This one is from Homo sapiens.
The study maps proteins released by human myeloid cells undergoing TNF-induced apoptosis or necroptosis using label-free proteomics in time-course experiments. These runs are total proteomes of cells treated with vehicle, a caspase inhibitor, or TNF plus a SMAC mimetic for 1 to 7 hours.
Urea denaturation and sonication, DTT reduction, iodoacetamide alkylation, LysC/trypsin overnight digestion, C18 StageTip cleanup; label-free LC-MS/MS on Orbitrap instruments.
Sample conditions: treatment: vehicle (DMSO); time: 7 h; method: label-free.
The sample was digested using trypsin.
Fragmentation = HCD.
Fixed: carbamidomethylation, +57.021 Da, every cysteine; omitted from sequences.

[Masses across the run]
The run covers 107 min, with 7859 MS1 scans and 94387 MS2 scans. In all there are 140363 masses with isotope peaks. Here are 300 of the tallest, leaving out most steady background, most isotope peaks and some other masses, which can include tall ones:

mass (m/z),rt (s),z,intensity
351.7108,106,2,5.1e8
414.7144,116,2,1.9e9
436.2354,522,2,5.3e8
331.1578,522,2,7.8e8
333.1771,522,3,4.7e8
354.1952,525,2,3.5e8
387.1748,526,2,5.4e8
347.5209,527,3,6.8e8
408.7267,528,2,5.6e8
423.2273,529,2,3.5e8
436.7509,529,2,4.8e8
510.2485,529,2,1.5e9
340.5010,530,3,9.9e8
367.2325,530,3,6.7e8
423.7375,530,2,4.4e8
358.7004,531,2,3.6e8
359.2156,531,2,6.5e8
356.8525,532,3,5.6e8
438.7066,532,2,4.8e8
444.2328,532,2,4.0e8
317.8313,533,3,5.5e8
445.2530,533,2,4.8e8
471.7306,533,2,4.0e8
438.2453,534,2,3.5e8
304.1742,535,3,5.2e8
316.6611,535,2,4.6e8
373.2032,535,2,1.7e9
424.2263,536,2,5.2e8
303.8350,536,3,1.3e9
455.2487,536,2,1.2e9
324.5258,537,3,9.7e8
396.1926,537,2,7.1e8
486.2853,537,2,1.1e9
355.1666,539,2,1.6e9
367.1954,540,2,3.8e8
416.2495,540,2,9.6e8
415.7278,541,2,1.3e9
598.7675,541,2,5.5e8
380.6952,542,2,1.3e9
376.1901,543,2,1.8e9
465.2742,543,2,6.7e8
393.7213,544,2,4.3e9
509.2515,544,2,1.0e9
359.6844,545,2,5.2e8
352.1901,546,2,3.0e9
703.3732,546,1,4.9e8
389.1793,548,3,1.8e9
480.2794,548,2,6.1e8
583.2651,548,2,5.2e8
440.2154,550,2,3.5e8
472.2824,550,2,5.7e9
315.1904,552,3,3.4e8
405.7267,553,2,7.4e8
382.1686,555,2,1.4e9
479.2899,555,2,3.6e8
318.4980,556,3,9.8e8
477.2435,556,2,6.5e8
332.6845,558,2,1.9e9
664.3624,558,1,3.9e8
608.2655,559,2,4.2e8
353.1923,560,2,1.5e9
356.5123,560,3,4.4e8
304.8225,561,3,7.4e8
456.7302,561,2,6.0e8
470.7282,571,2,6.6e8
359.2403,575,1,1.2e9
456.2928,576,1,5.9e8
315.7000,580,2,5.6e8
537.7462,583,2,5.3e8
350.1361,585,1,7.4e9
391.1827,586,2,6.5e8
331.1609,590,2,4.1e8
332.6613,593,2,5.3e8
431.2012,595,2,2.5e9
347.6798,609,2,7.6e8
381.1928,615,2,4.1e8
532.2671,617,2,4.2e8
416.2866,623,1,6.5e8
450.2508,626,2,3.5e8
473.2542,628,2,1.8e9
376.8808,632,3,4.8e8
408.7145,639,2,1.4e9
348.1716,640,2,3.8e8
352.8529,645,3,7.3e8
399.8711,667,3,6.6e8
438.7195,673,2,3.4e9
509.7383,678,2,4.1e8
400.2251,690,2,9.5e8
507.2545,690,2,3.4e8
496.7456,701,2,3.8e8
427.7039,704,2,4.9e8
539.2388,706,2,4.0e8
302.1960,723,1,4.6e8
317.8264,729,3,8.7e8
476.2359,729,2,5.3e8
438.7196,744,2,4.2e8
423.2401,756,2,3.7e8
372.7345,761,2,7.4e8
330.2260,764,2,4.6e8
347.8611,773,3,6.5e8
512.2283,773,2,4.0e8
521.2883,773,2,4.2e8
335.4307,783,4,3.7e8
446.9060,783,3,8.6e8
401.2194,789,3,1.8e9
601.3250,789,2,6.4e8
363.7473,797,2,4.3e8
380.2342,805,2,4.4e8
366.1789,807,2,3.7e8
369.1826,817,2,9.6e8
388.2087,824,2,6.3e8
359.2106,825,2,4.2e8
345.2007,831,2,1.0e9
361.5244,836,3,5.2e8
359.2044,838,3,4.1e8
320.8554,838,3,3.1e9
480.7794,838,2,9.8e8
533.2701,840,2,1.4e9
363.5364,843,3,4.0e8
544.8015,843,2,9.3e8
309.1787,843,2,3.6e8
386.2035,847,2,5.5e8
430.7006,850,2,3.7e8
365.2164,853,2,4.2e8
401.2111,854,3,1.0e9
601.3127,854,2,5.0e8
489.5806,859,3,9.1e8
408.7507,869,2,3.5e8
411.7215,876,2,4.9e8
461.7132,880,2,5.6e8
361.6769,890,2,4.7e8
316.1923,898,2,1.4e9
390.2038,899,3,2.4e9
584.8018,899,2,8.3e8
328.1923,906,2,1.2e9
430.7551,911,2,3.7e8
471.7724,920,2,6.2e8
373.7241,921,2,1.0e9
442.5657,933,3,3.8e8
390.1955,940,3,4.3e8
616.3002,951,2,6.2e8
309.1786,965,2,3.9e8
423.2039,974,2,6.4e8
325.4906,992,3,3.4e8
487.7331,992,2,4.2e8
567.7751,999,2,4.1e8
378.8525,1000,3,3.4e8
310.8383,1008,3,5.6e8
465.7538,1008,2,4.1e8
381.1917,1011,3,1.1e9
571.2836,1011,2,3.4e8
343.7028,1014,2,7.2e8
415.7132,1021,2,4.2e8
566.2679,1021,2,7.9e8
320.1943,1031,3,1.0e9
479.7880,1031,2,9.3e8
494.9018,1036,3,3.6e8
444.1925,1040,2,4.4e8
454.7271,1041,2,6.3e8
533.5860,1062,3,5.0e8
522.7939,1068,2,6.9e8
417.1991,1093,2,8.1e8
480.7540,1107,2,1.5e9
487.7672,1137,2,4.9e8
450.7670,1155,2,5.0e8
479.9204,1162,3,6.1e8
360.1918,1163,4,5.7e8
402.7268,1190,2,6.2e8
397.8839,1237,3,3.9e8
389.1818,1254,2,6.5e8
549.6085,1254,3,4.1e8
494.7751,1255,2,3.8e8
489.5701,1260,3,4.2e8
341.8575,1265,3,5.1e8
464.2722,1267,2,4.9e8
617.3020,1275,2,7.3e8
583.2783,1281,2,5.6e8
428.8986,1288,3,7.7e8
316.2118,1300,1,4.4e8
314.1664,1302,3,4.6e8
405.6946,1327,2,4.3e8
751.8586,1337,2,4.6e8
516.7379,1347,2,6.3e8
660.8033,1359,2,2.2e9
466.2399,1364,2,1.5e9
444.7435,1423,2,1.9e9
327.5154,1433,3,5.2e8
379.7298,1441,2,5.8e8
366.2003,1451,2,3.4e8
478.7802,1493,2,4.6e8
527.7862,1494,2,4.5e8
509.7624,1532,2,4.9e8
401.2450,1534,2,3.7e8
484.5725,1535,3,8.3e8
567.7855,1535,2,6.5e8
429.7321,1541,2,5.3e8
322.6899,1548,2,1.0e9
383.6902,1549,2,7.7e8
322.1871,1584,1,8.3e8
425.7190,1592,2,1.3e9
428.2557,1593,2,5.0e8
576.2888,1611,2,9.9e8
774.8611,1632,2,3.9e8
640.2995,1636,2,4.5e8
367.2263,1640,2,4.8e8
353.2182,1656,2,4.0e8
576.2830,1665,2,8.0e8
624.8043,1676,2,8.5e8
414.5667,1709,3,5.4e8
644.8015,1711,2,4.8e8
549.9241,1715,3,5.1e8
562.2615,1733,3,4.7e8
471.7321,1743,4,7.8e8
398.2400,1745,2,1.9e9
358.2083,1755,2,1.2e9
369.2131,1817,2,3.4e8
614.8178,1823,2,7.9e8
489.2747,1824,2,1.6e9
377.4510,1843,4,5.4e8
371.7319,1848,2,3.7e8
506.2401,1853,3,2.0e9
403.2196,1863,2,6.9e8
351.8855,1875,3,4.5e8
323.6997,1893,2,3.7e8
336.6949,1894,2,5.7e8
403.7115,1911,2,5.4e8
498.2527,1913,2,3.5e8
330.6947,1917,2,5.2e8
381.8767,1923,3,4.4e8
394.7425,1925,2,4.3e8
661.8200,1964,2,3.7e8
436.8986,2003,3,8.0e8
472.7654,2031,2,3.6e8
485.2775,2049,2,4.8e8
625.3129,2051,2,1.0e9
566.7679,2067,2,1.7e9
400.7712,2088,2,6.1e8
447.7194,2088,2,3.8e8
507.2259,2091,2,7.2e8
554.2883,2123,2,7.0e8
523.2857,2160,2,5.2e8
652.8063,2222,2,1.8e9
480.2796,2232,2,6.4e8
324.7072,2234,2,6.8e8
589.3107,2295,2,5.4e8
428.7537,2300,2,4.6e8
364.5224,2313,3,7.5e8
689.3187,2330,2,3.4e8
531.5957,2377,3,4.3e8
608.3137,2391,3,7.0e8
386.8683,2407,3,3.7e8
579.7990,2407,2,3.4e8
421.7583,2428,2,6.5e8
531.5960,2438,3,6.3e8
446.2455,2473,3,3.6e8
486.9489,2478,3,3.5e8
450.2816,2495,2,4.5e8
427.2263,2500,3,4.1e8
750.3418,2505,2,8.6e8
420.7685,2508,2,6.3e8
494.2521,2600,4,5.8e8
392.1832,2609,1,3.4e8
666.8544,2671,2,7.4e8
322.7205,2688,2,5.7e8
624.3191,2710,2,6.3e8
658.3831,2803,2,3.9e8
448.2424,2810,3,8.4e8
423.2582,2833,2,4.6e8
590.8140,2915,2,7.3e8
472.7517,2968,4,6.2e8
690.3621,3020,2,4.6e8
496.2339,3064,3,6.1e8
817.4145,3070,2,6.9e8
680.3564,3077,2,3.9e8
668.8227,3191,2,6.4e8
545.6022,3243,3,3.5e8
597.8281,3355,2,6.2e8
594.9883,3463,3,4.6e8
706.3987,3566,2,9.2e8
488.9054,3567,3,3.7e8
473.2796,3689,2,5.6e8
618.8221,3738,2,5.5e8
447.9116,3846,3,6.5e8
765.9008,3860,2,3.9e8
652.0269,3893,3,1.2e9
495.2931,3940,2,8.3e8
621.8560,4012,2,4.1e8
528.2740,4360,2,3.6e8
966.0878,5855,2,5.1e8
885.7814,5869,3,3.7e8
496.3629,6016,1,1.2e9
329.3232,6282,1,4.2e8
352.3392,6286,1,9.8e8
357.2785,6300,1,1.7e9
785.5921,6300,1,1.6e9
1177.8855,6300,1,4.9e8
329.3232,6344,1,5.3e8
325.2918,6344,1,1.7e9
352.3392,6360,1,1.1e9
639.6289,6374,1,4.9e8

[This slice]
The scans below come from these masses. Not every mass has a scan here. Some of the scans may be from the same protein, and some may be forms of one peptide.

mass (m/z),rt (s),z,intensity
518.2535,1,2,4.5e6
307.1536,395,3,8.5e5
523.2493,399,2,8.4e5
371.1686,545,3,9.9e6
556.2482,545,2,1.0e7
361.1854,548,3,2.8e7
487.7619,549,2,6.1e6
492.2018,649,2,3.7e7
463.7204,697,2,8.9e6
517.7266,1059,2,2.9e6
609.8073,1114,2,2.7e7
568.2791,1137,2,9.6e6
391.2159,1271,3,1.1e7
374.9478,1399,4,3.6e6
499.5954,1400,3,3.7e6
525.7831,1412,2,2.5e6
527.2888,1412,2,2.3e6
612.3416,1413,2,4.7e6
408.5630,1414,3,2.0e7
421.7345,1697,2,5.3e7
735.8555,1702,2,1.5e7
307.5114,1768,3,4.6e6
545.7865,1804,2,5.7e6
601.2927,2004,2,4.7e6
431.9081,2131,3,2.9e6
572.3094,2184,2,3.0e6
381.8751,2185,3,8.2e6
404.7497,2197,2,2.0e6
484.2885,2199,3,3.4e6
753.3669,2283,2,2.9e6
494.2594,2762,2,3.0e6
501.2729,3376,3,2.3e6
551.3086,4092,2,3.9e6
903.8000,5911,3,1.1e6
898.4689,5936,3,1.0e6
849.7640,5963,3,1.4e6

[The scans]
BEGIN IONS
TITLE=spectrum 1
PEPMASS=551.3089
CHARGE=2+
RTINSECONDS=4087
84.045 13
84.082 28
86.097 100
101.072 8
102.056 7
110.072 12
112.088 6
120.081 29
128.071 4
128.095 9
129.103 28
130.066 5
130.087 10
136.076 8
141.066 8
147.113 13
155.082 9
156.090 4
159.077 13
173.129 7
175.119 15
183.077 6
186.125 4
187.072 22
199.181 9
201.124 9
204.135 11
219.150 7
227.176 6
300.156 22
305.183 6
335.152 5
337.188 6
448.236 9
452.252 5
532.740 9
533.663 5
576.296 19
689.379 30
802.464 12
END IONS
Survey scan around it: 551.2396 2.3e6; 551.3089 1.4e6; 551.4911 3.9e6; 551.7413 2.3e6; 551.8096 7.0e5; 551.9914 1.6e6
Labelled peaks: 84.045 is imm(E-H2O), 86.097 is imm(L/I), 101.072 is imm(Q), 102.056 is imm(E), 112.088 is imm(R-NH3), 159.077 is a2, 175.119 is y1, 187.072 is b2, 199.181 is LL-CO internal, 227.176 is LL internal, 300.156 is b3, 335.152 is y2, 448.236 is y3, 576.296 is y4, 689.379 is y5, 802.464 is y6
Peptide candidates: {"GELLLQLCR": "99%"}

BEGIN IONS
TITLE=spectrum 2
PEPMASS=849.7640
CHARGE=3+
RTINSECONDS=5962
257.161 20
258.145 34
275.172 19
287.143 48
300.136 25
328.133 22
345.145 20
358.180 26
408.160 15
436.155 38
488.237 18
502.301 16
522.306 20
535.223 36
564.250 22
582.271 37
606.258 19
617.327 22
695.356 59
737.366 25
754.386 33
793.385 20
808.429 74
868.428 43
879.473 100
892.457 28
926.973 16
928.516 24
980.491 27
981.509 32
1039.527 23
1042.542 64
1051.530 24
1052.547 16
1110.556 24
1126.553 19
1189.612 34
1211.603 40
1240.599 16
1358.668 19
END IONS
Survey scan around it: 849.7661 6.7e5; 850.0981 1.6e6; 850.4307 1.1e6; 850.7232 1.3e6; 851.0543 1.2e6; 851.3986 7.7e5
Labelled peaks: 257.161 is y2-H2O, 258.145 is y2-NH3, 275.172 is y2, 287.143 is b2, 358.180 is b3, 502.301 is y4, 582.271 is b5, 617.327 is y5, 695.356 is b6, 737.366 is y6-NH3, 754.386 is y6, 868.428 is y7, 879.473 is b8, 926.973 is y15^2, 981.509 is y8, 1042.542 is b9, 1110.556 is y9, 1189.612 is b10, 1211.603 is y10, 1358.668 is y11
Peptide candidates: {"[+42.0106]-MIASHLLAYFFTELNHDQVQK": "99%"}

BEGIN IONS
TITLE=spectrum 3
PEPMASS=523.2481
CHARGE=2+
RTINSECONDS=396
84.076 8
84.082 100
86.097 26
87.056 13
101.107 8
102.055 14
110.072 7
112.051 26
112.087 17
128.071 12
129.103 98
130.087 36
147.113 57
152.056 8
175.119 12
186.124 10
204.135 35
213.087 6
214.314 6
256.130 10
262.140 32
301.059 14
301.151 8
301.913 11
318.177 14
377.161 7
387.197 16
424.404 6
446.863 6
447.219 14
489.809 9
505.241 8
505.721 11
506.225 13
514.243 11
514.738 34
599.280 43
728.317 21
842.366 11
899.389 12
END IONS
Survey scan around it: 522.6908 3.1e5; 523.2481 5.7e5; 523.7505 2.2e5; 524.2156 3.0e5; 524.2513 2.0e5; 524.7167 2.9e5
Labelled peaks: 84.082 is imm(K-NH3), 87.056 is imm(N), 101.107 is imm(K), 102.055 is imm(E), 112.087 is imm(R-NH3), 129.103 is y1-H2O, 130.087 is y1-NH3, 147.113 is y1, 186.124 is y2-H2O, 204.135 is y2, 301.151 is y3-NH3, 318.177 is y3, 387.197 is b3, 447.219 is y4, 514.243 is precursor-H2O^2, 514.738 is precursor-NH3^2, 599.280 is b5, 728.317 is b6, 842.366 is b7, 899.389 is b8
Peptide candidates: {"RETPDENGK": "99%"}

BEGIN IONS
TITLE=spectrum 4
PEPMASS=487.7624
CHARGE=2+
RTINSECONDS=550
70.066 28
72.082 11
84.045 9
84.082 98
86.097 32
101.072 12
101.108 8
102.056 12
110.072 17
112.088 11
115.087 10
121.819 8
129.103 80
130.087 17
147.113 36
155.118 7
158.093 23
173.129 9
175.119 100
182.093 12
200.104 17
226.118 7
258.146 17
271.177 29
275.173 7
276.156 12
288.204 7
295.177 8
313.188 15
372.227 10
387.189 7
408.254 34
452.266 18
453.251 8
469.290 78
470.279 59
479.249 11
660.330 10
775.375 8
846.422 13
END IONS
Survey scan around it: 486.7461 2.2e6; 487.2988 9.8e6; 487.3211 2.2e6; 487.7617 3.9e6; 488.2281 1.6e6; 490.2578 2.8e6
Labelled peaks: 84.045 is imm(E-H2O), 84.082 is imm(K-NH3), 86.097 is imm(L/I), 101.072 is imm(Q), 101.108 is a1, 102.056 is imm(E), 129.103 is y1-H2O, 130.087 is y1-NH3, 147.113 is y1, 258.146 is y2-H2O, 276.156 is y2, 387.189 is y3-H2O, 479.249 is precursor-NH3^2, 775.375 is y6, 846.422 is y7
Peptide candidates: {"KAQIEEEK": "99%"}

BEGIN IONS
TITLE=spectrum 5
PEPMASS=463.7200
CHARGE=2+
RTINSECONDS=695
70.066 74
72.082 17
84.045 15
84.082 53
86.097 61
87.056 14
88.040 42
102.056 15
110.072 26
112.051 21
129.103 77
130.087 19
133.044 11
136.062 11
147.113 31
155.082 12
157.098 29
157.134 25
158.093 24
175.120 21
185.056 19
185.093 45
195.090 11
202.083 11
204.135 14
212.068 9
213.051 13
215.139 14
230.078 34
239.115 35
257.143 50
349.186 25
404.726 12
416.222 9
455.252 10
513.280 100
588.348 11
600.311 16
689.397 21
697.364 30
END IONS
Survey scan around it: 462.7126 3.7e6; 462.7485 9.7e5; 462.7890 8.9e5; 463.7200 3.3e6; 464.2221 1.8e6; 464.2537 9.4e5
Labelled peaks: 70.066 is imm(P), 87.056 is imm(N), 88.040 is a1, 155.082 is PG internal, 157.098 is PS-CO internal, 158.093 is y1-NH3, 175.120 is y1, 185.093 is PS internal, 202.083 is a2, 212.068 is b2-H2O, 213.051 is b2-NH3, 230.078 is b2, 257.143 is y5^2, 349.186 is y7^2, 416.222 is y4, 513.280 is y5, 600.311 is y6, 697.364 is y7
Peptide candidates: {"DNPSPGPSR": "99%"}

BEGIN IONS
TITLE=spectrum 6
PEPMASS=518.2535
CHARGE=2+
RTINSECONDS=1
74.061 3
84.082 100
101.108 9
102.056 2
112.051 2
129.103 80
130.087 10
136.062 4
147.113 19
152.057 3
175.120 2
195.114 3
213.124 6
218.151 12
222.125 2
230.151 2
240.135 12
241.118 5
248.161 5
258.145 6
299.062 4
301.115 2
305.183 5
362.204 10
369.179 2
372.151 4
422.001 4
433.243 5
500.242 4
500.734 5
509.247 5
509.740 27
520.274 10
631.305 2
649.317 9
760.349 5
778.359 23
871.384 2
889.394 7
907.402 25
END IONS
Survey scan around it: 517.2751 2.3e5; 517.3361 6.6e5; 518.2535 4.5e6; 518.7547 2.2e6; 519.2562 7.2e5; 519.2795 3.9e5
Labelled peaks: 74.061 is imm(T), 84.082 is imm(K-NH3), 101.108 is a1, 102.056 is imm(E), 129.103 is y1-H2O, 130.087 is y1-NH3, 147.113 is y1, 230.151 is a2, 240.135 is b2-H2O, 241.118 is b2-NH3, 248.161 is y2, 258.145 is b2, 305.183 is y3, 362.204 is y4, 369.179 is b3-H2O, 433.243 is y5, 509.247 is precursor-H2O^2, 509.740 is precursor-NH3^2, 520.274 is y6, 631.305 is y7-H2O, 649.317 is y7, 760.349 is y8-H2O, 778.359 is y8, 871.384 is b9-H2O, 889.394 is b9, 907.402 is y9
Peptide candidates: {"KEEESAGGTK": "99%"}

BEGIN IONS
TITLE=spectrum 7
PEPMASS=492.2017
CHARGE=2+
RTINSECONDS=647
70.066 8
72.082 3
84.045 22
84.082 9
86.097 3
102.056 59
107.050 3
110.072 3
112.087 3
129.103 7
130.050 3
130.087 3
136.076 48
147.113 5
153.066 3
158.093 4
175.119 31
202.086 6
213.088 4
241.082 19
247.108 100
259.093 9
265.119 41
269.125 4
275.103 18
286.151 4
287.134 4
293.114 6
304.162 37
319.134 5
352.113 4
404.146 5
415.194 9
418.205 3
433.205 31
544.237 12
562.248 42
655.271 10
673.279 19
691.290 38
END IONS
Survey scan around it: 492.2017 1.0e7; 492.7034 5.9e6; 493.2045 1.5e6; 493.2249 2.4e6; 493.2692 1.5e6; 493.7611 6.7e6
Labelled peaks: 84.045 is imm(E-H2O), 102.056 is a1, 112.087 is imm(R-NH3), 136.076 is imm(Y), 158.093 is y1-NH3, 175.119 is y1, 241.082 is EE-H2O internal, 259.093 is EE internal, 265.119 is a2, 275.103 is b2-H2O, 286.151 is y2-H2O, 287.134 is y2-NH3, 293.114 is b2, 304.162 is y2, 404.146 is b3-H2O, 415.194 is y3-H2O, 433.205 is y3, 544.237 is y4-H2O, 562.248 is y4, 673.279 is y5-H2O, 691.290 is y5
Peptide candidates: {"EYEEEER": "99%"}

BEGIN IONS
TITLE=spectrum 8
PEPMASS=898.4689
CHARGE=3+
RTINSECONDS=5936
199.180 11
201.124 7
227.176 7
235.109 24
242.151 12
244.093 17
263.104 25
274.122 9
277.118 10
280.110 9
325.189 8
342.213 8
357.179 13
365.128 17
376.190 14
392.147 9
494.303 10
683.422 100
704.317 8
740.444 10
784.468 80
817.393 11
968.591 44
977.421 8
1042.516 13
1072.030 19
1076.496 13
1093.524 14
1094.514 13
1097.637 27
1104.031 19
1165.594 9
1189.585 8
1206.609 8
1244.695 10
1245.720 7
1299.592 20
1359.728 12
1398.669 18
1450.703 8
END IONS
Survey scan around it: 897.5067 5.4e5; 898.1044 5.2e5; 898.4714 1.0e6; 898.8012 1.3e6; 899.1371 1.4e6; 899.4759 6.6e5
Labelled peaks: 199.180 is a2, 227.176 is b2, 235.109 is DF-CO internal, 242.151 is LQ internal, 244.093 is QD internal, 263.104 is DF internal, 277.118 is FE internal, 325.189 is PNL internal, 342.213 is y6^2, 357.179 is LQD internal, 392.147 is DFE internal, 683.422 is y6, 784.468 is y7, 817.393 is b8-NH3, 968.591 is y9, 977.421 is b9-NH3, 1076.496 is b10-NH3, 1093.524 is b10, 1097.637 is y10, 1189.585 is b11-NH3, 1206.609 is b11, 1244.695 is y11, 1359.728 is y12
Peptide candidates: {"ILGNTFGMCVLQDFEALTPNLLAR": "90%"}

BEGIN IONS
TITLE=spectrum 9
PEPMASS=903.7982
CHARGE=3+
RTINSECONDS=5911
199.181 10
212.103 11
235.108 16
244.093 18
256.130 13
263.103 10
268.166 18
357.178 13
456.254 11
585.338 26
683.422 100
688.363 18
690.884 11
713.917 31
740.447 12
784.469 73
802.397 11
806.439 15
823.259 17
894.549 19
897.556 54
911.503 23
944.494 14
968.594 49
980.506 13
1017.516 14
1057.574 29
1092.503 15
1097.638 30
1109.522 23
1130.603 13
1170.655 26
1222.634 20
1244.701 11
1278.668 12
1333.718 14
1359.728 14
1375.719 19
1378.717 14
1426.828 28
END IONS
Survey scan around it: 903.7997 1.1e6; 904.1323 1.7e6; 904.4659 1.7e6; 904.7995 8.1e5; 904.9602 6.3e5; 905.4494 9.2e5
Against scan 8, this peptide measures about 15.99 Da heavier. The peaks in common include scan 8's y6, y7, y9, y10, y11 and y12. Moved by the same mass: that scan's b10 to 1109.522.
Labelled peaks: 199.181 is a2, 212.103 is PN internal, 235.108 is DF-CO internal, 244.093 is QD internal, 263.103 is DF internal, 357.178 is LQD internal, 683.422 is y6, 784.469 is y7, 897.556 is y8, 968.594 is y9, 1092.503 is b10-NH3, 1097.638 is y10, 1109.522 is b10, 1244.701 is y11, 1359.728 is y12
Peptide candidates: {"ILGNTFGM[+15.9949]CVLQDFEALTPNLLAR": "90%"}

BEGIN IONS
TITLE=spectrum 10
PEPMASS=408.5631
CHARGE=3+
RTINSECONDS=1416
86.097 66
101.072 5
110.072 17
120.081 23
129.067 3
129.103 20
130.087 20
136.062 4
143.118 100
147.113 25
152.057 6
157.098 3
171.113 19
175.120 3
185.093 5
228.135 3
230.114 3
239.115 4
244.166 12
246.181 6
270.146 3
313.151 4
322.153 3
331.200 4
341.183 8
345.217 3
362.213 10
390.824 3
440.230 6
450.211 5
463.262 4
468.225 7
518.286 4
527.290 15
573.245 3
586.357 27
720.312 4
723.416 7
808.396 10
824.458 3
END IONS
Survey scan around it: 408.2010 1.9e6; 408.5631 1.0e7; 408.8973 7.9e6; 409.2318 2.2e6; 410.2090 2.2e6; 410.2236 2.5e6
Labelled peaks: 86.097 is imm(L/I), 101.072 is GA-CO internal, 110.072 is imm(H), 129.067 is GA internal, 129.103 is y1-H2O, 130.087 is y1-NH3, 143.118 is a2, 147.113 is y1, 171.113 is b2, 228.135 is b3, 230.114 is GAT internal, 239.115 is TH internal, 246.181 is y2, 270.146 is PTA internal, 341.183 is PTAA internal, 362.213 is y7^2, 463.262 is y9^2, 518.286 is y11-H2O^2, 527.290 is y11^2, 586.357 is y6, 723.416 is y7, 824.458 is y8
Peptide candidates: {"GLGATTHPTAAVK": "99%"}

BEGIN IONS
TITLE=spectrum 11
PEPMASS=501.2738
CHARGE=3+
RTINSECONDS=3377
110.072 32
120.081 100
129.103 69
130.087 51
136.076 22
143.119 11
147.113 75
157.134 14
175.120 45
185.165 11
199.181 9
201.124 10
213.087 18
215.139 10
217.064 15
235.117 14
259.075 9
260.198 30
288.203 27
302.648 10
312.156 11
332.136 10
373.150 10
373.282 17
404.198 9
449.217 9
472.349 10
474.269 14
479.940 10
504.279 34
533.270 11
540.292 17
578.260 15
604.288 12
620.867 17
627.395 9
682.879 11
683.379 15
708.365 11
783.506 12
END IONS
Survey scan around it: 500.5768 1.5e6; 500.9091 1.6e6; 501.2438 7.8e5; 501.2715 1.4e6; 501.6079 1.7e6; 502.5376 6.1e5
Labelled peaks: 129.103 is y1-H2O, 130.087 is y1-NH3, 147.113 is y1, 260.198 is y2, 312.156 is VPD internal, 373.282 is y3, 472.349 is y4, 479.940 is precursor-CH4SO^3, 620.867 is y11^2, 783.506 is y7
Peptide candidates: {"M[+15.9949]NSDRVPDVVLIK": "99%"}
Apparently also in the isolation window: HPDVEVDGFSELR/3 at m/z 500.58, with 175.120 is y1, 288.203 is y2, 449.217 is b4, 504.279 is y4, 578.260 is b5, 708.365 is y6

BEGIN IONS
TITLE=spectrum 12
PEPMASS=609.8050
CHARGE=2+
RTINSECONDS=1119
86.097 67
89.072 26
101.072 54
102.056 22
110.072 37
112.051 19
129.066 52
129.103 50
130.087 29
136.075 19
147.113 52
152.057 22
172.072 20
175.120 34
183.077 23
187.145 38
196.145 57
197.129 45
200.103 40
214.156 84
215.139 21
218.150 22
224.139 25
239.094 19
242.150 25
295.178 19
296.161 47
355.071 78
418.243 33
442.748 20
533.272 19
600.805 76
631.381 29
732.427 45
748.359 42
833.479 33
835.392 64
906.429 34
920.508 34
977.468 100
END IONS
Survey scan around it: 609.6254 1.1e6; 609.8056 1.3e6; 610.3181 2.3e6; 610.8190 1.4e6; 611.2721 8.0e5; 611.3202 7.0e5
Labelled peaks: 86.097 is imm(L/I), 101.072 is a1, 175.120 is y1, 214.156 is a2, 224.139 is b2-H2O, 242.150 is b2, 295.178 is b3-H2O, 296.161 is b3-NH3, 418.243 is y4, 533.272 is y5, 600.805 is precursor-H2O^2, 748.359 is y7, 835.392 is y8, 906.429 is y9, 977.468 is y10
Peptide candidates: {"QIAASSQDSVGR": "99%"}

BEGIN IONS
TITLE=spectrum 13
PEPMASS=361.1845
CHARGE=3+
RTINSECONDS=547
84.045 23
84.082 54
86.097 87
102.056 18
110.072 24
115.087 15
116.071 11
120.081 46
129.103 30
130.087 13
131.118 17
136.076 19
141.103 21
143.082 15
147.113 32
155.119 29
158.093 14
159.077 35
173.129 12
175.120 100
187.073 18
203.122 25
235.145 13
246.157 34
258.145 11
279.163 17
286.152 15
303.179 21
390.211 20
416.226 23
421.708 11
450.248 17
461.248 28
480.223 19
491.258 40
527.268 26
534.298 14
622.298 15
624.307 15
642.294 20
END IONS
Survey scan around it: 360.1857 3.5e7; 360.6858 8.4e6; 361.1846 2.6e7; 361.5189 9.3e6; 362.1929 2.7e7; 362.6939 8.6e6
Labelled peaks: 84.045 is imm(Q-NH3), 110.072 is imm(H), 141.103 is a2, 158.093 is y1-NH3, 175.120 is y1, 286.152 is y2-NH3, 303.179 is y2, 390.211 is y3, 421.708 is y7^2, 527.268 is y4, 642.294 is y5
Peptide candidates: {"PAATVDHSQR": "99%"}

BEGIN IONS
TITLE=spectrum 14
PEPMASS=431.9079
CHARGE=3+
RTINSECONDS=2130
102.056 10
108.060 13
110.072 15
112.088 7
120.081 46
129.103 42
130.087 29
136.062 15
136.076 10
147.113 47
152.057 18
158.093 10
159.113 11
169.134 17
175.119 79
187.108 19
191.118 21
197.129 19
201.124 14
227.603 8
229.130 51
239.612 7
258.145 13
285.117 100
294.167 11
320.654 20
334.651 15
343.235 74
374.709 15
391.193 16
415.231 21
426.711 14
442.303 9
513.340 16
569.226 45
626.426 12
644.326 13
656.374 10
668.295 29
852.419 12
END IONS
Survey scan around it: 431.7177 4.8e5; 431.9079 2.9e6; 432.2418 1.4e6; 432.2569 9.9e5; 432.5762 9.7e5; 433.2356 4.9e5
Labelled peaks: 110.072 is imm(H), 112.088 is imm(R-NH3), 129.103 is y1-H2O, 130.087 is y1-NH3, 147.113 is y1, 169.134 is VP-CO internal, 197.129 is VP internal, 227.603 is b3^2, 285.117 is b4^2, 294.167 is b2, 334.651 is b5^2, 343.235 is y3, 391.193 is b6^2, 426.711 is b7^2, 442.303 is y4, 513.340 is y5, 569.226 is b4, 626.426 is y6, 668.295 is b5, 852.419 is b7
Peptide candidates: {"RHCDVLAVPVK": "99%"}

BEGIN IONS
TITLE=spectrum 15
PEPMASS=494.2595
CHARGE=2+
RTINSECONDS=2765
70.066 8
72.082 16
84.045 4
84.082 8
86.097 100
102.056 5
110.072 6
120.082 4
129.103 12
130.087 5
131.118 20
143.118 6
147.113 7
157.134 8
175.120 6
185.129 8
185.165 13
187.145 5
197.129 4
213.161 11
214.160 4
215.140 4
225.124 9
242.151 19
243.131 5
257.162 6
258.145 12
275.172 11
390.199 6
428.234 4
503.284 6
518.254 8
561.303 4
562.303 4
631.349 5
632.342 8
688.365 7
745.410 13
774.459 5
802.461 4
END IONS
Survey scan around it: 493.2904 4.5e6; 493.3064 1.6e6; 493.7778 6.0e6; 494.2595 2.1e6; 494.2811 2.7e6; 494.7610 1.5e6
Labelled peaks: 72.082 is imm(V), 84.045 is imm(E-H2O), 86.097 is imm(L/I), 102.056 is a1, 175.120 is y1, 518.254 is y4, 631.349 is y5, 688.365 is y6
Peptide candidates: {"EGLGLDVER": "98%"}

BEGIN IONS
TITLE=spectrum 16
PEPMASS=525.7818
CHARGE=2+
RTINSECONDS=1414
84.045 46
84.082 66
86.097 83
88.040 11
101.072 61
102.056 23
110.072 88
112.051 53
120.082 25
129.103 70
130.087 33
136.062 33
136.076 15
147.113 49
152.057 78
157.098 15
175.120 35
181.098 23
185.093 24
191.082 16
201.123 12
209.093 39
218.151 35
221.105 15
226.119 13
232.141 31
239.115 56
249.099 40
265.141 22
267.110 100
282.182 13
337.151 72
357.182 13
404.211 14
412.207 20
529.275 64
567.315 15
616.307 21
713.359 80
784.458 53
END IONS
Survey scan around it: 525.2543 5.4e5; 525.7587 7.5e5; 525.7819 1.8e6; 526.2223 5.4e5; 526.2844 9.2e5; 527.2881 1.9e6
Labelled peaks: 84.045 is imm(E-H2O), 84.082 is imm(K-NH3), 86.097 is imm(L/I), 88.040 is imm(D), 102.056 is imm(E), 110.072 is imm(H), 129.103 is y1-H2O, 130.087 is y1-NH3, 147.113 is y1, 201.123 is y2-NH3, 218.151 is y2, 239.115 is a2, 249.099 is b2-H2O, 267.110 is b2, 282.182 is PLA internal, 404.211 is y4, 567.315 is PLAVAD internal, 784.458 is y8
Peptide candidates: {"HEPLAVADAK": "80%", "something unlisted": "20%"}

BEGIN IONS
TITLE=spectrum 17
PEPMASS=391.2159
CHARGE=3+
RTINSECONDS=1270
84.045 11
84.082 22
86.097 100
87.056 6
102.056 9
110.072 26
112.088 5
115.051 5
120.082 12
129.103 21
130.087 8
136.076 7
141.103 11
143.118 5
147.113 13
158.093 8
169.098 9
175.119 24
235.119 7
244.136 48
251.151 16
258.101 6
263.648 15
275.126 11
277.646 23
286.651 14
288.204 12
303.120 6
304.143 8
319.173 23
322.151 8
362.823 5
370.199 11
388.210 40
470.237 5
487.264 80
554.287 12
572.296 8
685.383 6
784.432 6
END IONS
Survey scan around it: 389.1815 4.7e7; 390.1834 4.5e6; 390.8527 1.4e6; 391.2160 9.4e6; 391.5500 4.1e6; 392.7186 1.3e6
Labelled peaks: 86.097 is imm(L/I), 110.072 is imm(H), 112.088 is imm(R-NH3), 141.103 is PA-CO internal, 158.093 is y1-NH3, 169.098 is PA internal, 175.119 is y1, 235.119 is HP internal, 244.136 is y5^2, 251.151 is b2, 275.126 is HH internal, 277.646 is b5-H2O^2, 286.651 is b5^2, 304.143 is HPS-H2O internal, 319.173 is y3, 322.151 is HPS internal, 370.199 is b3-H2O, 388.210 is b3, 470.237 is y5-NH3, 487.264 is y5, 554.287 is b5-H2O, 572.296 is b5, 685.383 is b6, 784.432 is y8
Peptide candidates: {"IHHPSLPASGR": "99%"}

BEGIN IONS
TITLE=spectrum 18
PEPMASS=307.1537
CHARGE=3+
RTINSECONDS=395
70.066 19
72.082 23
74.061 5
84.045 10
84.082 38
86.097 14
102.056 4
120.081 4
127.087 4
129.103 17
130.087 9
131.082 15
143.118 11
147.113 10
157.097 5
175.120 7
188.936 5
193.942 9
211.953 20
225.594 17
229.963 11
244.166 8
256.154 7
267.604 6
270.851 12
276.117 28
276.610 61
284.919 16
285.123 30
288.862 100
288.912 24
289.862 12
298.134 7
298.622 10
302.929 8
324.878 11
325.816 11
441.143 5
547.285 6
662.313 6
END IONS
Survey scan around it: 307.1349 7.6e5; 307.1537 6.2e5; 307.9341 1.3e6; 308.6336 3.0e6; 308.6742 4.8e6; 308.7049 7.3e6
Labelled peaks: 72.082 is imm(V), 74.061 is y1^2, 84.045 is imm(E-H2O), 84.082 is imm(K-NH3), 102.056 is imm(E), 129.103 is y1-H2O, 130.087 is y1-NH3, 131.082 is a2, 147.113 is y1, 547.285 is y4, 662.313 is y5
Peptide candidates: {"SAVDEDRK": "90%"}

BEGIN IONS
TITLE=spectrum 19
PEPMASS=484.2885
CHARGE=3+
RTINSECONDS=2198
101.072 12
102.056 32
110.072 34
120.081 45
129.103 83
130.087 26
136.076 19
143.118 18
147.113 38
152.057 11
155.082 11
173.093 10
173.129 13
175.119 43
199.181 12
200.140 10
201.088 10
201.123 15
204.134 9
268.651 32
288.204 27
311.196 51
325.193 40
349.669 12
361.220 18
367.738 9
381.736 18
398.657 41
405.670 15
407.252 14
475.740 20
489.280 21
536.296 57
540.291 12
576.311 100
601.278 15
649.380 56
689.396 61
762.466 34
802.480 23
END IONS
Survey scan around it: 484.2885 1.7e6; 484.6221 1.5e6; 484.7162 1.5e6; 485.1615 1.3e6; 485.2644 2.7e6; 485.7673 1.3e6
Labelled peaks: 101.072 is imm(Q), 102.056 is imm(E), 110.072 is imm(H), 173.129 is LS-CO internal, 175.119 is y1, 201.123 is LS internal, 268.651 is b4^2, 325.193 is b5^2, 361.220 is y3, 381.736 is b6^2, 407.252 is b3, 489.280 is y4, 536.296 is b4, 576.311 is y5, 649.380 is b5, 689.396 is y6, 762.466 is b6, 802.480 is y7
Peptide candidates: {"LRHEILLSQSVR": "99%"}

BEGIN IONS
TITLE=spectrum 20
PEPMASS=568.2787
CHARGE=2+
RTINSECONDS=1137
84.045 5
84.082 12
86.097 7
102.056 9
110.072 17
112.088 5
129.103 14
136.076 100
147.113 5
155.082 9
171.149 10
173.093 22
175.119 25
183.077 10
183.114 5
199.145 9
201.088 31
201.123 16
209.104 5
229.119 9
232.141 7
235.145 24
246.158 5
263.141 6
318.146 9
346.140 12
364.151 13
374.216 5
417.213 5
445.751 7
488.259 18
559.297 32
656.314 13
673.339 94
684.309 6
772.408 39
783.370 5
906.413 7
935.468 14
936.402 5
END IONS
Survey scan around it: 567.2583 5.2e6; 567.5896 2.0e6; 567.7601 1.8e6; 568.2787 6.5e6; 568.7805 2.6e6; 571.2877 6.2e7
Labelled peaks: 84.045 is imm(E-H2O), 102.056 is a1, 112.088 is imm(R-NH3), 136.076 is imm(Y), 173.093 is a2, 175.119 is y1, 183.077 is b2-H2O, 201.088 is b2, 235.145 is YV-CO internal, 246.158 is y2, 263.141 is YV internal, 346.140 is b3-H2O, 364.151 is b3, 374.216 is y3, 488.259 is y4, 559.297 is y5, 656.314 is y6-NH3, 673.339 is y6, 772.408 is y7, 935.468 is y8
Peptide candidates: {"EAYVNANQAR": "99%"}

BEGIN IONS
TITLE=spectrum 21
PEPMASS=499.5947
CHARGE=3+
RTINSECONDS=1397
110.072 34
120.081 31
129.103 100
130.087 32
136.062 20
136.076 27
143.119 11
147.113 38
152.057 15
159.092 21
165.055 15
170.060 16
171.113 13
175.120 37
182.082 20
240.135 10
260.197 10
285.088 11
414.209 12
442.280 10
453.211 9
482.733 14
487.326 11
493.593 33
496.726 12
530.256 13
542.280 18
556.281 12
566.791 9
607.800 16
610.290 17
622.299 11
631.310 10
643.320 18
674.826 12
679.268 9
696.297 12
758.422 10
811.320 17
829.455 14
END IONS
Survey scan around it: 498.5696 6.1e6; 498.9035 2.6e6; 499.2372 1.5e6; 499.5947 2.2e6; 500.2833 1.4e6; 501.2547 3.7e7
Labelled peaks: 110.072 is imm(H), 129.103 is y1-H2O, 130.087 is y1-NH3, 147.113 is y1, 260.197 is y2, 487.326 is y4, 493.593 is precursor-H2O^3, 496.726 is b9-H2O^2, 542.280 is y9^2, 610.290 is b11-H2O^2
Peptide candidates: {"EGVKTENDHINLK": "90%"}

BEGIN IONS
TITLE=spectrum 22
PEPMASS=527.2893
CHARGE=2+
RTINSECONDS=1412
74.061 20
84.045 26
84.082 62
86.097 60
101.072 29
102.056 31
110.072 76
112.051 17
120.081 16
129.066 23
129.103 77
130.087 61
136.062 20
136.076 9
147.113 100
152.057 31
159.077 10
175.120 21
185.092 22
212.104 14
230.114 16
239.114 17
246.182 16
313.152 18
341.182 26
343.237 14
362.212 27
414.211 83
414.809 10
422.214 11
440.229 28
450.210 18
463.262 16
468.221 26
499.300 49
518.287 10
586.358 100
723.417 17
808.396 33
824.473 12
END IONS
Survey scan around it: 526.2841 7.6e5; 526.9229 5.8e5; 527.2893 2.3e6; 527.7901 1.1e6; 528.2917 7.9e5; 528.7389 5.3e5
Relative to scan 10, this peptide measures about 170.10 Da lighter. The two peak together, so the shorter may have broken off the longer in the ion source. The peaks in common include that scan's y1, y2, y6, y7, y7^2 and y9^2.
Labelled peaks: 74.061 is imm(T), 84.082 is imm(K-NH3), 101.072 is a2, 110.072 is imm(H), 129.066 is b2, 129.103 is y1-H2O, 130.087 is y1-NH3, 147.113 is y1, 212.104 is b3-H2O, 230.114 is b3, 239.114 is TH internal, 246.182 is y2, 313.152 is b4-H2O, 341.182 is PTAA internal, 362.212 is y7^2, 440.229 is a5, 450.210 is b5-H2O, 463.262 is y9^2, 468.221 is b5, 518.287 is precursor-H2O^2, 586.358 is y6, 723.417 is y7, 808.396 is b9
Peptide candidates: {"GATTHPTAAVK": "99%"}

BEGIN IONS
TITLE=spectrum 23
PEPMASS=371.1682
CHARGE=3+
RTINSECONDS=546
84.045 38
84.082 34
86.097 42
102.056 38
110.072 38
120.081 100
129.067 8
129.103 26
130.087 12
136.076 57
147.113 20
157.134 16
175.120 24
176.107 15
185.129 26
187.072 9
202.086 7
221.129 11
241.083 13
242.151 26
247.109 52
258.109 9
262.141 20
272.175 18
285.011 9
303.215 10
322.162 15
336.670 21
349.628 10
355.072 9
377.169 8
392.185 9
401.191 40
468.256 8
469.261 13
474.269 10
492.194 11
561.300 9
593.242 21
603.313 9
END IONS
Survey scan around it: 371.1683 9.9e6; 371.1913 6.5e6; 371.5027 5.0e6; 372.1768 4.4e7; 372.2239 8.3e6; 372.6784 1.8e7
Labelled peaks: 84.045 is imm(E-H2O), 84.082 is imm(K-NH3), 102.056 is a1, 129.103 is y1-H2O, 130.087 is y1-NH3, 136.076 is imm(Y), 147.113 is y1, 303.215 is y2, 336.670 is y5-H2O^2, 401.191 is y6-H2O^2, 561.300 is y4
Peptide candidates: {"EYEEEERK": "90%"}

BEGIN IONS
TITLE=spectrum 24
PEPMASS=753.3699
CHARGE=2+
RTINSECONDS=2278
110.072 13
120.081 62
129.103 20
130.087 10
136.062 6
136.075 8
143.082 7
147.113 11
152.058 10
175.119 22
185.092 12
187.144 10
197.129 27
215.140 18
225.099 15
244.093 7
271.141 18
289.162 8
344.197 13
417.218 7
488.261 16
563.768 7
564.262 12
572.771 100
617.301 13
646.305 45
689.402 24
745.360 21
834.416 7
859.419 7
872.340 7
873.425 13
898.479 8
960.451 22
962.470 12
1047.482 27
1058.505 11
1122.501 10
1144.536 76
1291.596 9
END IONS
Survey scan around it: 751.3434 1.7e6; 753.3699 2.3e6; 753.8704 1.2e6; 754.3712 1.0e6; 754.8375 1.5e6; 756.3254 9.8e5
Labelled peaks: 120.081 is imm(F), 175.119 is y1, 185.092 is PS internal, 187.144 is a2, 197.129 is b2-H2O, 215.140 is b2, 289.162 is y2, 344.197 is b3-H2O, 417.218 is y3, 488.261 is y4, 563.768 is y10-H2O^2, 564.262 is y10-NH3^2, 572.771 is y10^2, 617.301 is y5, 646.305 is y11^2, 745.360 is y6, 873.425 is y7, 960.451 is y8, 1047.482 is y9, 1144.536 is y10, 1291.596 is y11
Peptide candidates: {"ITFPSSQQEAQNR": "90%"}

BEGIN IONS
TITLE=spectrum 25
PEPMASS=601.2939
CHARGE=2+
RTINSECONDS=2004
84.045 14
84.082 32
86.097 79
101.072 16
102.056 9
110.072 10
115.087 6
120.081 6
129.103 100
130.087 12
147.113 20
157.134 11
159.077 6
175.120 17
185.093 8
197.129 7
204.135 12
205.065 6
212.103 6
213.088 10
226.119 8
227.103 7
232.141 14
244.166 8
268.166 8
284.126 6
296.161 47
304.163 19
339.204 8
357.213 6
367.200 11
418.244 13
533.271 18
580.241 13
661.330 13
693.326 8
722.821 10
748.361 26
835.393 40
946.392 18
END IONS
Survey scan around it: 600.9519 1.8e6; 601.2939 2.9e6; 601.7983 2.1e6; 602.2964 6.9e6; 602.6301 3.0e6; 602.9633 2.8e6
Against scan 12, this peptide measures about 17.02 Da lighter. Shared peaks include that scan's y1, y4, y5, y7 and y8.
Labelled peaks: 84.045 is a1, 86.097 is imm(L/I), 101.072 is imm(Q), 159.077 is AS internal, 175.120 is y1, 197.129 is a2, 232.141 is y2, 268.166 is a3, 296.161 is b3, 339.204 is a4, 367.200 is b4, 418.244 is y4, 533.271 is y5, 661.330 is y6, 748.361 is y7, 835.393 is y8
Peptide candidates: {"[-17.0265]-QIAASSQDSVGR": "99%"}

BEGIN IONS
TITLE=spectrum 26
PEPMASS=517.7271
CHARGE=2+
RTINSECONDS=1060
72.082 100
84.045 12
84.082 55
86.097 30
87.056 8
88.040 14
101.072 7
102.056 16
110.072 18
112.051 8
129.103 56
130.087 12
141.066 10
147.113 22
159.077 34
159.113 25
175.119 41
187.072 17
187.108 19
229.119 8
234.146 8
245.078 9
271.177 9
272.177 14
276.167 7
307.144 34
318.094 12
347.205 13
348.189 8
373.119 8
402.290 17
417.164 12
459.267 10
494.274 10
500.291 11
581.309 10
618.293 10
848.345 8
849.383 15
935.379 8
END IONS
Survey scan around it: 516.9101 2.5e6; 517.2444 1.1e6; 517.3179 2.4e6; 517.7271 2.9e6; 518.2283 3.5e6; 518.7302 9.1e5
Labelled peaks: 72.082 is imm(V), 84.082 is imm(K-NH3), 88.040 is imm(D), 129.103 is y1-H2O, 130.087 is y1-NH3, 147.113 is y1, 159.113 is a2, 187.108 is b2, 307.144 is y2, 318.094 is SDD internal, 373.119 is PDC internal, 417.164 is b4, 618.293 is y5, 848.345 is y7, 935.379 is y8
Peptide candidates: {"VSDDVPDCK": "99%"}

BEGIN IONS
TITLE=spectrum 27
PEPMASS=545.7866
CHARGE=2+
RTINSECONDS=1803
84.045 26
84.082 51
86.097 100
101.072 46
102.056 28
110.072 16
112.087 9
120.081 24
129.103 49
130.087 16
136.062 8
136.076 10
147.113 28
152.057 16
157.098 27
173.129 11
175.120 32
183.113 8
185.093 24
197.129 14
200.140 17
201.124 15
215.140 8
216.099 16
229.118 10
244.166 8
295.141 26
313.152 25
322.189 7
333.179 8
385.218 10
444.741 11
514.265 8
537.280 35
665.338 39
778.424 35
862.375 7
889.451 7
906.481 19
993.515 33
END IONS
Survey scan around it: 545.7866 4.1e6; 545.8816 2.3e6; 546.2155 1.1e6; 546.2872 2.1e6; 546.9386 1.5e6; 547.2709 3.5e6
Labelled peaks: 84.045 is imm(Q-NH3), 86.097 is imm(L/I), 101.072 is imm(Q), 112.087 is imm(R-NH3), 120.081 is imm(F), 157.098 is a2, 175.120 is y1, 185.093 is b2, 216.099 is SQ internal, 295.141 is b3-H2O, 313.152 is b3, 322.189 is y2, 444.741 is y7-H2O^2, 537.280 is y4, 665.338 is y5, 778.424 is y6, 889.451 is y7-NH3, 906.481 is y7, 993.515 is y8
Peptide candidates: {"PSQLQSQFR": "99%"}

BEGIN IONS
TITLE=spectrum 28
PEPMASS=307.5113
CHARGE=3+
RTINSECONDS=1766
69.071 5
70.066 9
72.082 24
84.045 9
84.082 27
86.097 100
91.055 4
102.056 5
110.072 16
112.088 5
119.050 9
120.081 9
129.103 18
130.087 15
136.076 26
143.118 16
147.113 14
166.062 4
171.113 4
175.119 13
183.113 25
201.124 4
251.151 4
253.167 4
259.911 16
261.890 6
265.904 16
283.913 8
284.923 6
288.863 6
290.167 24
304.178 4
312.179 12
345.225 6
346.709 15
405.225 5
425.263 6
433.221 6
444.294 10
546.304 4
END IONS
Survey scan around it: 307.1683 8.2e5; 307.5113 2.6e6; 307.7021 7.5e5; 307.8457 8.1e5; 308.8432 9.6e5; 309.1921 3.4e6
Labelled peaks: 72.082 is imm(V), 84.045 is imm(E-H2O), 84.082 is imm(K-NH3), 86.097 is imm(L/I), 102.056 is a1, 112.088 is imm(R-NH3), 120.081 is imm(F), 129.103 is y1-H2O, 130.087 is y1-NH3, 147.113 is y1, 201.124 is a2, 290.167 is y4^2, 304.178 is RF internal, 346.709 is y5^2, 433.221 is RFE internal, 546.304 is IRFE internal
Peptide candidates: {"EVIRFEK": "95%"}

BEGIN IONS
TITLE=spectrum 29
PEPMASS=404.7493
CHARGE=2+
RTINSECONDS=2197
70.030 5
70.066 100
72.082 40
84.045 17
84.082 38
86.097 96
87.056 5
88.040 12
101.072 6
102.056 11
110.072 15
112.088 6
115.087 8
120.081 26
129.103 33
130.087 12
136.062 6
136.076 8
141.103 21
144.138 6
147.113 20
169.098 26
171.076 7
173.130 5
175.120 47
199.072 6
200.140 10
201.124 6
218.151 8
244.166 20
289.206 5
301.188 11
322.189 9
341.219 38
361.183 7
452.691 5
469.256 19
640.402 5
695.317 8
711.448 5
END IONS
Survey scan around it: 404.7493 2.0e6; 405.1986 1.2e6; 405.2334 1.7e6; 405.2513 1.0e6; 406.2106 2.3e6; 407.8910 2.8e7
Labelled peaks: 70.066 is imm(P), 72.082 is imm(V), 84.082 is imm(K-NH3), 86.097 is imm(L/I), 129.103 is y1-H2O, 130.087 is y1-NH3, 141.103 is a2, 147.113 is y1, 169.098 is b2, 173.130 is SL-CO internal, 201.124 is SL internal, 244.166 is y2, 341.219 is y3, 640.402 is y6, 711.448 is y7
Peptide candidates: {"PAVSLPPK": "99%"}

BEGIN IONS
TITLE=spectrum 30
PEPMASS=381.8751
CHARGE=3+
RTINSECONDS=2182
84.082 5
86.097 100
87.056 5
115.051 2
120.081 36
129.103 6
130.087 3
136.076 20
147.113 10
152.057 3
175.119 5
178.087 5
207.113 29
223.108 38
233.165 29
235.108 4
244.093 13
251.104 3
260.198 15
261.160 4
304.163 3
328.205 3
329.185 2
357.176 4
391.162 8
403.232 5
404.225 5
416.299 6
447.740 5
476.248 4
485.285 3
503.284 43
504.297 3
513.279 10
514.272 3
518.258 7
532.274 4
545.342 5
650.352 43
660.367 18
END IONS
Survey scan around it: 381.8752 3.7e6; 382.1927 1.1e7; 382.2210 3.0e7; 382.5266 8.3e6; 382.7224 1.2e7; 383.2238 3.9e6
Labelled peaks: 86.097 is imm(L/I), 175.119 is y1, 304.163 is y2, 357.176 is EGLG internal, 403.232 is y3, 476.248 is b9-H2O^2, 485.285 is a5, 513.279 is b5, 518.258 is y4
Peptide candidates: {"REGLGLDVER": "99%"}

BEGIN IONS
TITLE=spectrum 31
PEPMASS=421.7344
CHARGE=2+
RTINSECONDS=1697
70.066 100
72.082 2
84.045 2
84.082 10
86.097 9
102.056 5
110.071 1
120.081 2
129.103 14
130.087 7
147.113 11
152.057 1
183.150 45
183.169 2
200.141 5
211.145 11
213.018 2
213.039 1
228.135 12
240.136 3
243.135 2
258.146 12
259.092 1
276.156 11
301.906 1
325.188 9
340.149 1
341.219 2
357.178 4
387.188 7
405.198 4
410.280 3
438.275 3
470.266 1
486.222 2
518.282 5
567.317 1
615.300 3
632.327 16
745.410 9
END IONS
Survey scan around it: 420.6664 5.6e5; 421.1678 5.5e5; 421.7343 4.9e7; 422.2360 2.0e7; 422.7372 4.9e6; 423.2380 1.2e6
Labelled peaks: 70.066 is imm(P), 84.045 is imm(E-H2O), 84.082 is imm(K-NH3), 86.097 is imm(L/I), 102.056 is imm(E), 129.103 is y1-H2O, 130.087 is y1-NH3, 147.113 is y1, 183.150 is a2, 200.141 is LN-CO internal, 211.145 is b2, 228.135 is LN internal, 243.135 is LE internal, 258.146 is y2-H2O, 259.092 is EE internal, 276.156 is y2, 325.188 is b3, 341.219 is LNL internal, 357.178 is NLE internal, 387.188 is y3-H2O, 405.198 is y3, 410.280 is a4, 438.275 is b4, 470.266 is LNLE internal, 486.222 is NLEE internal, 518.282 is y4, 567.317 is b5, 615.300 is y5-NH3, 632.327 is y5, 745.410 is y6
Peptide candidates: {"PLNLEEK": "90%"}

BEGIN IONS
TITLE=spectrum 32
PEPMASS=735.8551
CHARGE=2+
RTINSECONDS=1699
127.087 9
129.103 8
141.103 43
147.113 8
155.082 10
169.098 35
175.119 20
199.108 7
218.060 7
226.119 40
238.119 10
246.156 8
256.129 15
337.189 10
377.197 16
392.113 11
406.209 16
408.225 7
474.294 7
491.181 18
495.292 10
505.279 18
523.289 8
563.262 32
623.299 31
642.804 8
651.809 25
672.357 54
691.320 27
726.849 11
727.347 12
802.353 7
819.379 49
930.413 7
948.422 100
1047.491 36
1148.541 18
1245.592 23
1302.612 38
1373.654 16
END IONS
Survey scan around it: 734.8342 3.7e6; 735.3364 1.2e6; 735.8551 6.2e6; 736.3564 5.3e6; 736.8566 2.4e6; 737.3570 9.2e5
Labelled peaks: 127.087 is GP-CO internal, 141.103 is a2, 155.082 is GP internal, 169.098 is b2, 175.119 is y1, 199.108 is PT internal, 226.119 is b3, 238.119 is GPT-H2O internal, 246.156 is y2, 256.129 is GPT internal, 377.197 is y3, 406.209 is b5-H2O, 495.292 is a6, 505.279 is b6-H2O, 523.289 is b6, 563.262 is y5, 623.299 is y11^2, 642.804 is y12-H2O^2, 651.809 is y12^2, 691.320 is y6, 726.849 is precursor-H2O^2, 727.347 is precursor-NH3^2, 802.353 is y7-NH3, 819.379 is y7, 930.413 is y8-H2O, 948.422 is y8, 1047.491 is y9, 1148.541 is y10, 1245.592 is y11, 1302.612 is y12, 1373.654 is y13
Peptide candidates: {"PAGPTVEQQGEMAR": "99%"}

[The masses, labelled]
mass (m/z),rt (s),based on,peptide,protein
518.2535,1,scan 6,KEEESAGGTK,UBE2M
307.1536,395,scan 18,SAVDEDRK,CUL2
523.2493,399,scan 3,RETPDENGK,RSBN1
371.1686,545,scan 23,EYEEEERK,CDC37
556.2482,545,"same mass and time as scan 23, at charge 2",EYEEEERK,CDC37
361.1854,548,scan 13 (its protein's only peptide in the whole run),PAATVDHSQR,CNOT7 (rests on one peptide)
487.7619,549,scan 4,KAQIEEEK,NAA15
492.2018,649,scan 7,EYEEEER,CDC37
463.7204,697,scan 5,DNPSPGPSR,AVEN
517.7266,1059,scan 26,VSDDVPDCK,INTS9
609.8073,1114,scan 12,QIAASSQDSVGR,ALDH18A1
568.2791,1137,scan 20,EAYVNANQAR,MCMBP
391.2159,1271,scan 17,IHHPSLPASGR,TAPBP
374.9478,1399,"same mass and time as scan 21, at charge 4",EGVKTENDHINLK,SUMO3
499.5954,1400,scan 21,EGVKTENDHINLK,SUMO3
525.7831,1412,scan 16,HEPLAVADAK (uncertain),"NOP58, if the peptide is right"
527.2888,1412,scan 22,GATTHPTAAVK,HK2
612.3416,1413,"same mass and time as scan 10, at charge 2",GLGATTHPTAAVK,HK2
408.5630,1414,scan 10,GLGATTHPTAAVK,HK2
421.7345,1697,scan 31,PLNLEEK,-
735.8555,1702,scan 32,PAGPTVEQQGEMAR,ALDH18A1
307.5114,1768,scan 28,EVIRFEK,SNX1
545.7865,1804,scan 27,PSQLQSQFR,SKIC2
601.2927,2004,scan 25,[-17.0265]-QIAASSQDSVGR,ALDH18A1
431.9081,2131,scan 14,RHCDVLAVPVK,ZCCHC3
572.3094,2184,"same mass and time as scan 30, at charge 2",REGLGLDVER,NKRF
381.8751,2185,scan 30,REGLGLDVER,NKRF
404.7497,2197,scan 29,PAVSLPPK,NAA15
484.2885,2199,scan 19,LRHEILLSQSVR,ALDH18A1
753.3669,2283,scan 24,ITFPSSQQEAQNR,-
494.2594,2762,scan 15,EGLGLDVER,NKRF
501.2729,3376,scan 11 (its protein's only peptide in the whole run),M[+15.9949]NSDRVPDVVLIK,NMD3 (rests on one peptide)
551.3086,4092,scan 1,GELLLQLCR,NAA15
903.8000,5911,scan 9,ILGNTFGM[+15.9949]CVLQDFEALTPNLLAR,NAT10
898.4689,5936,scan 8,ILGNTFGMCVLQDFEALTPNLLAR,NAT10
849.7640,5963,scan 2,[+42.0106]-MIASHLLAYFFTELNHDQVQK,HK2

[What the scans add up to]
- Scans 1, 4 and 29: 3 peptides of N-alpha-acetyltransferase 15, NatA auxiliary subunit (NAA15, Q9BXJ9). These scans cover residues 2-9, 231-239 and 605-612 of its 866 residues.
- Scans 2, 10 and 22: 3 peptides of Hexokinase-2 (HK2, P52789). These scans cover residues 1-21 and 50-62 of its 917 residues.
- Scans 7 and 23: 2 peptides of Hsp90 co-chaperone Cdc37 (CDC37, Q16543). These scans cover residues 277-284 of its 378 residues.
- Scans 12, 19, 25 and 32: 3 peptides of Delta-1-pyrroline-5-carboxylate synthase (ALDH18A1, P54886). These scans cover residues 127-138, 358-371 and 442-453 of its 795 residues.
- Scans 15 and 30: 2 peptides of NF-kappa-B-repressing factor (NKRF, O15226). These scans cover residues 588-597 of its 690 residues.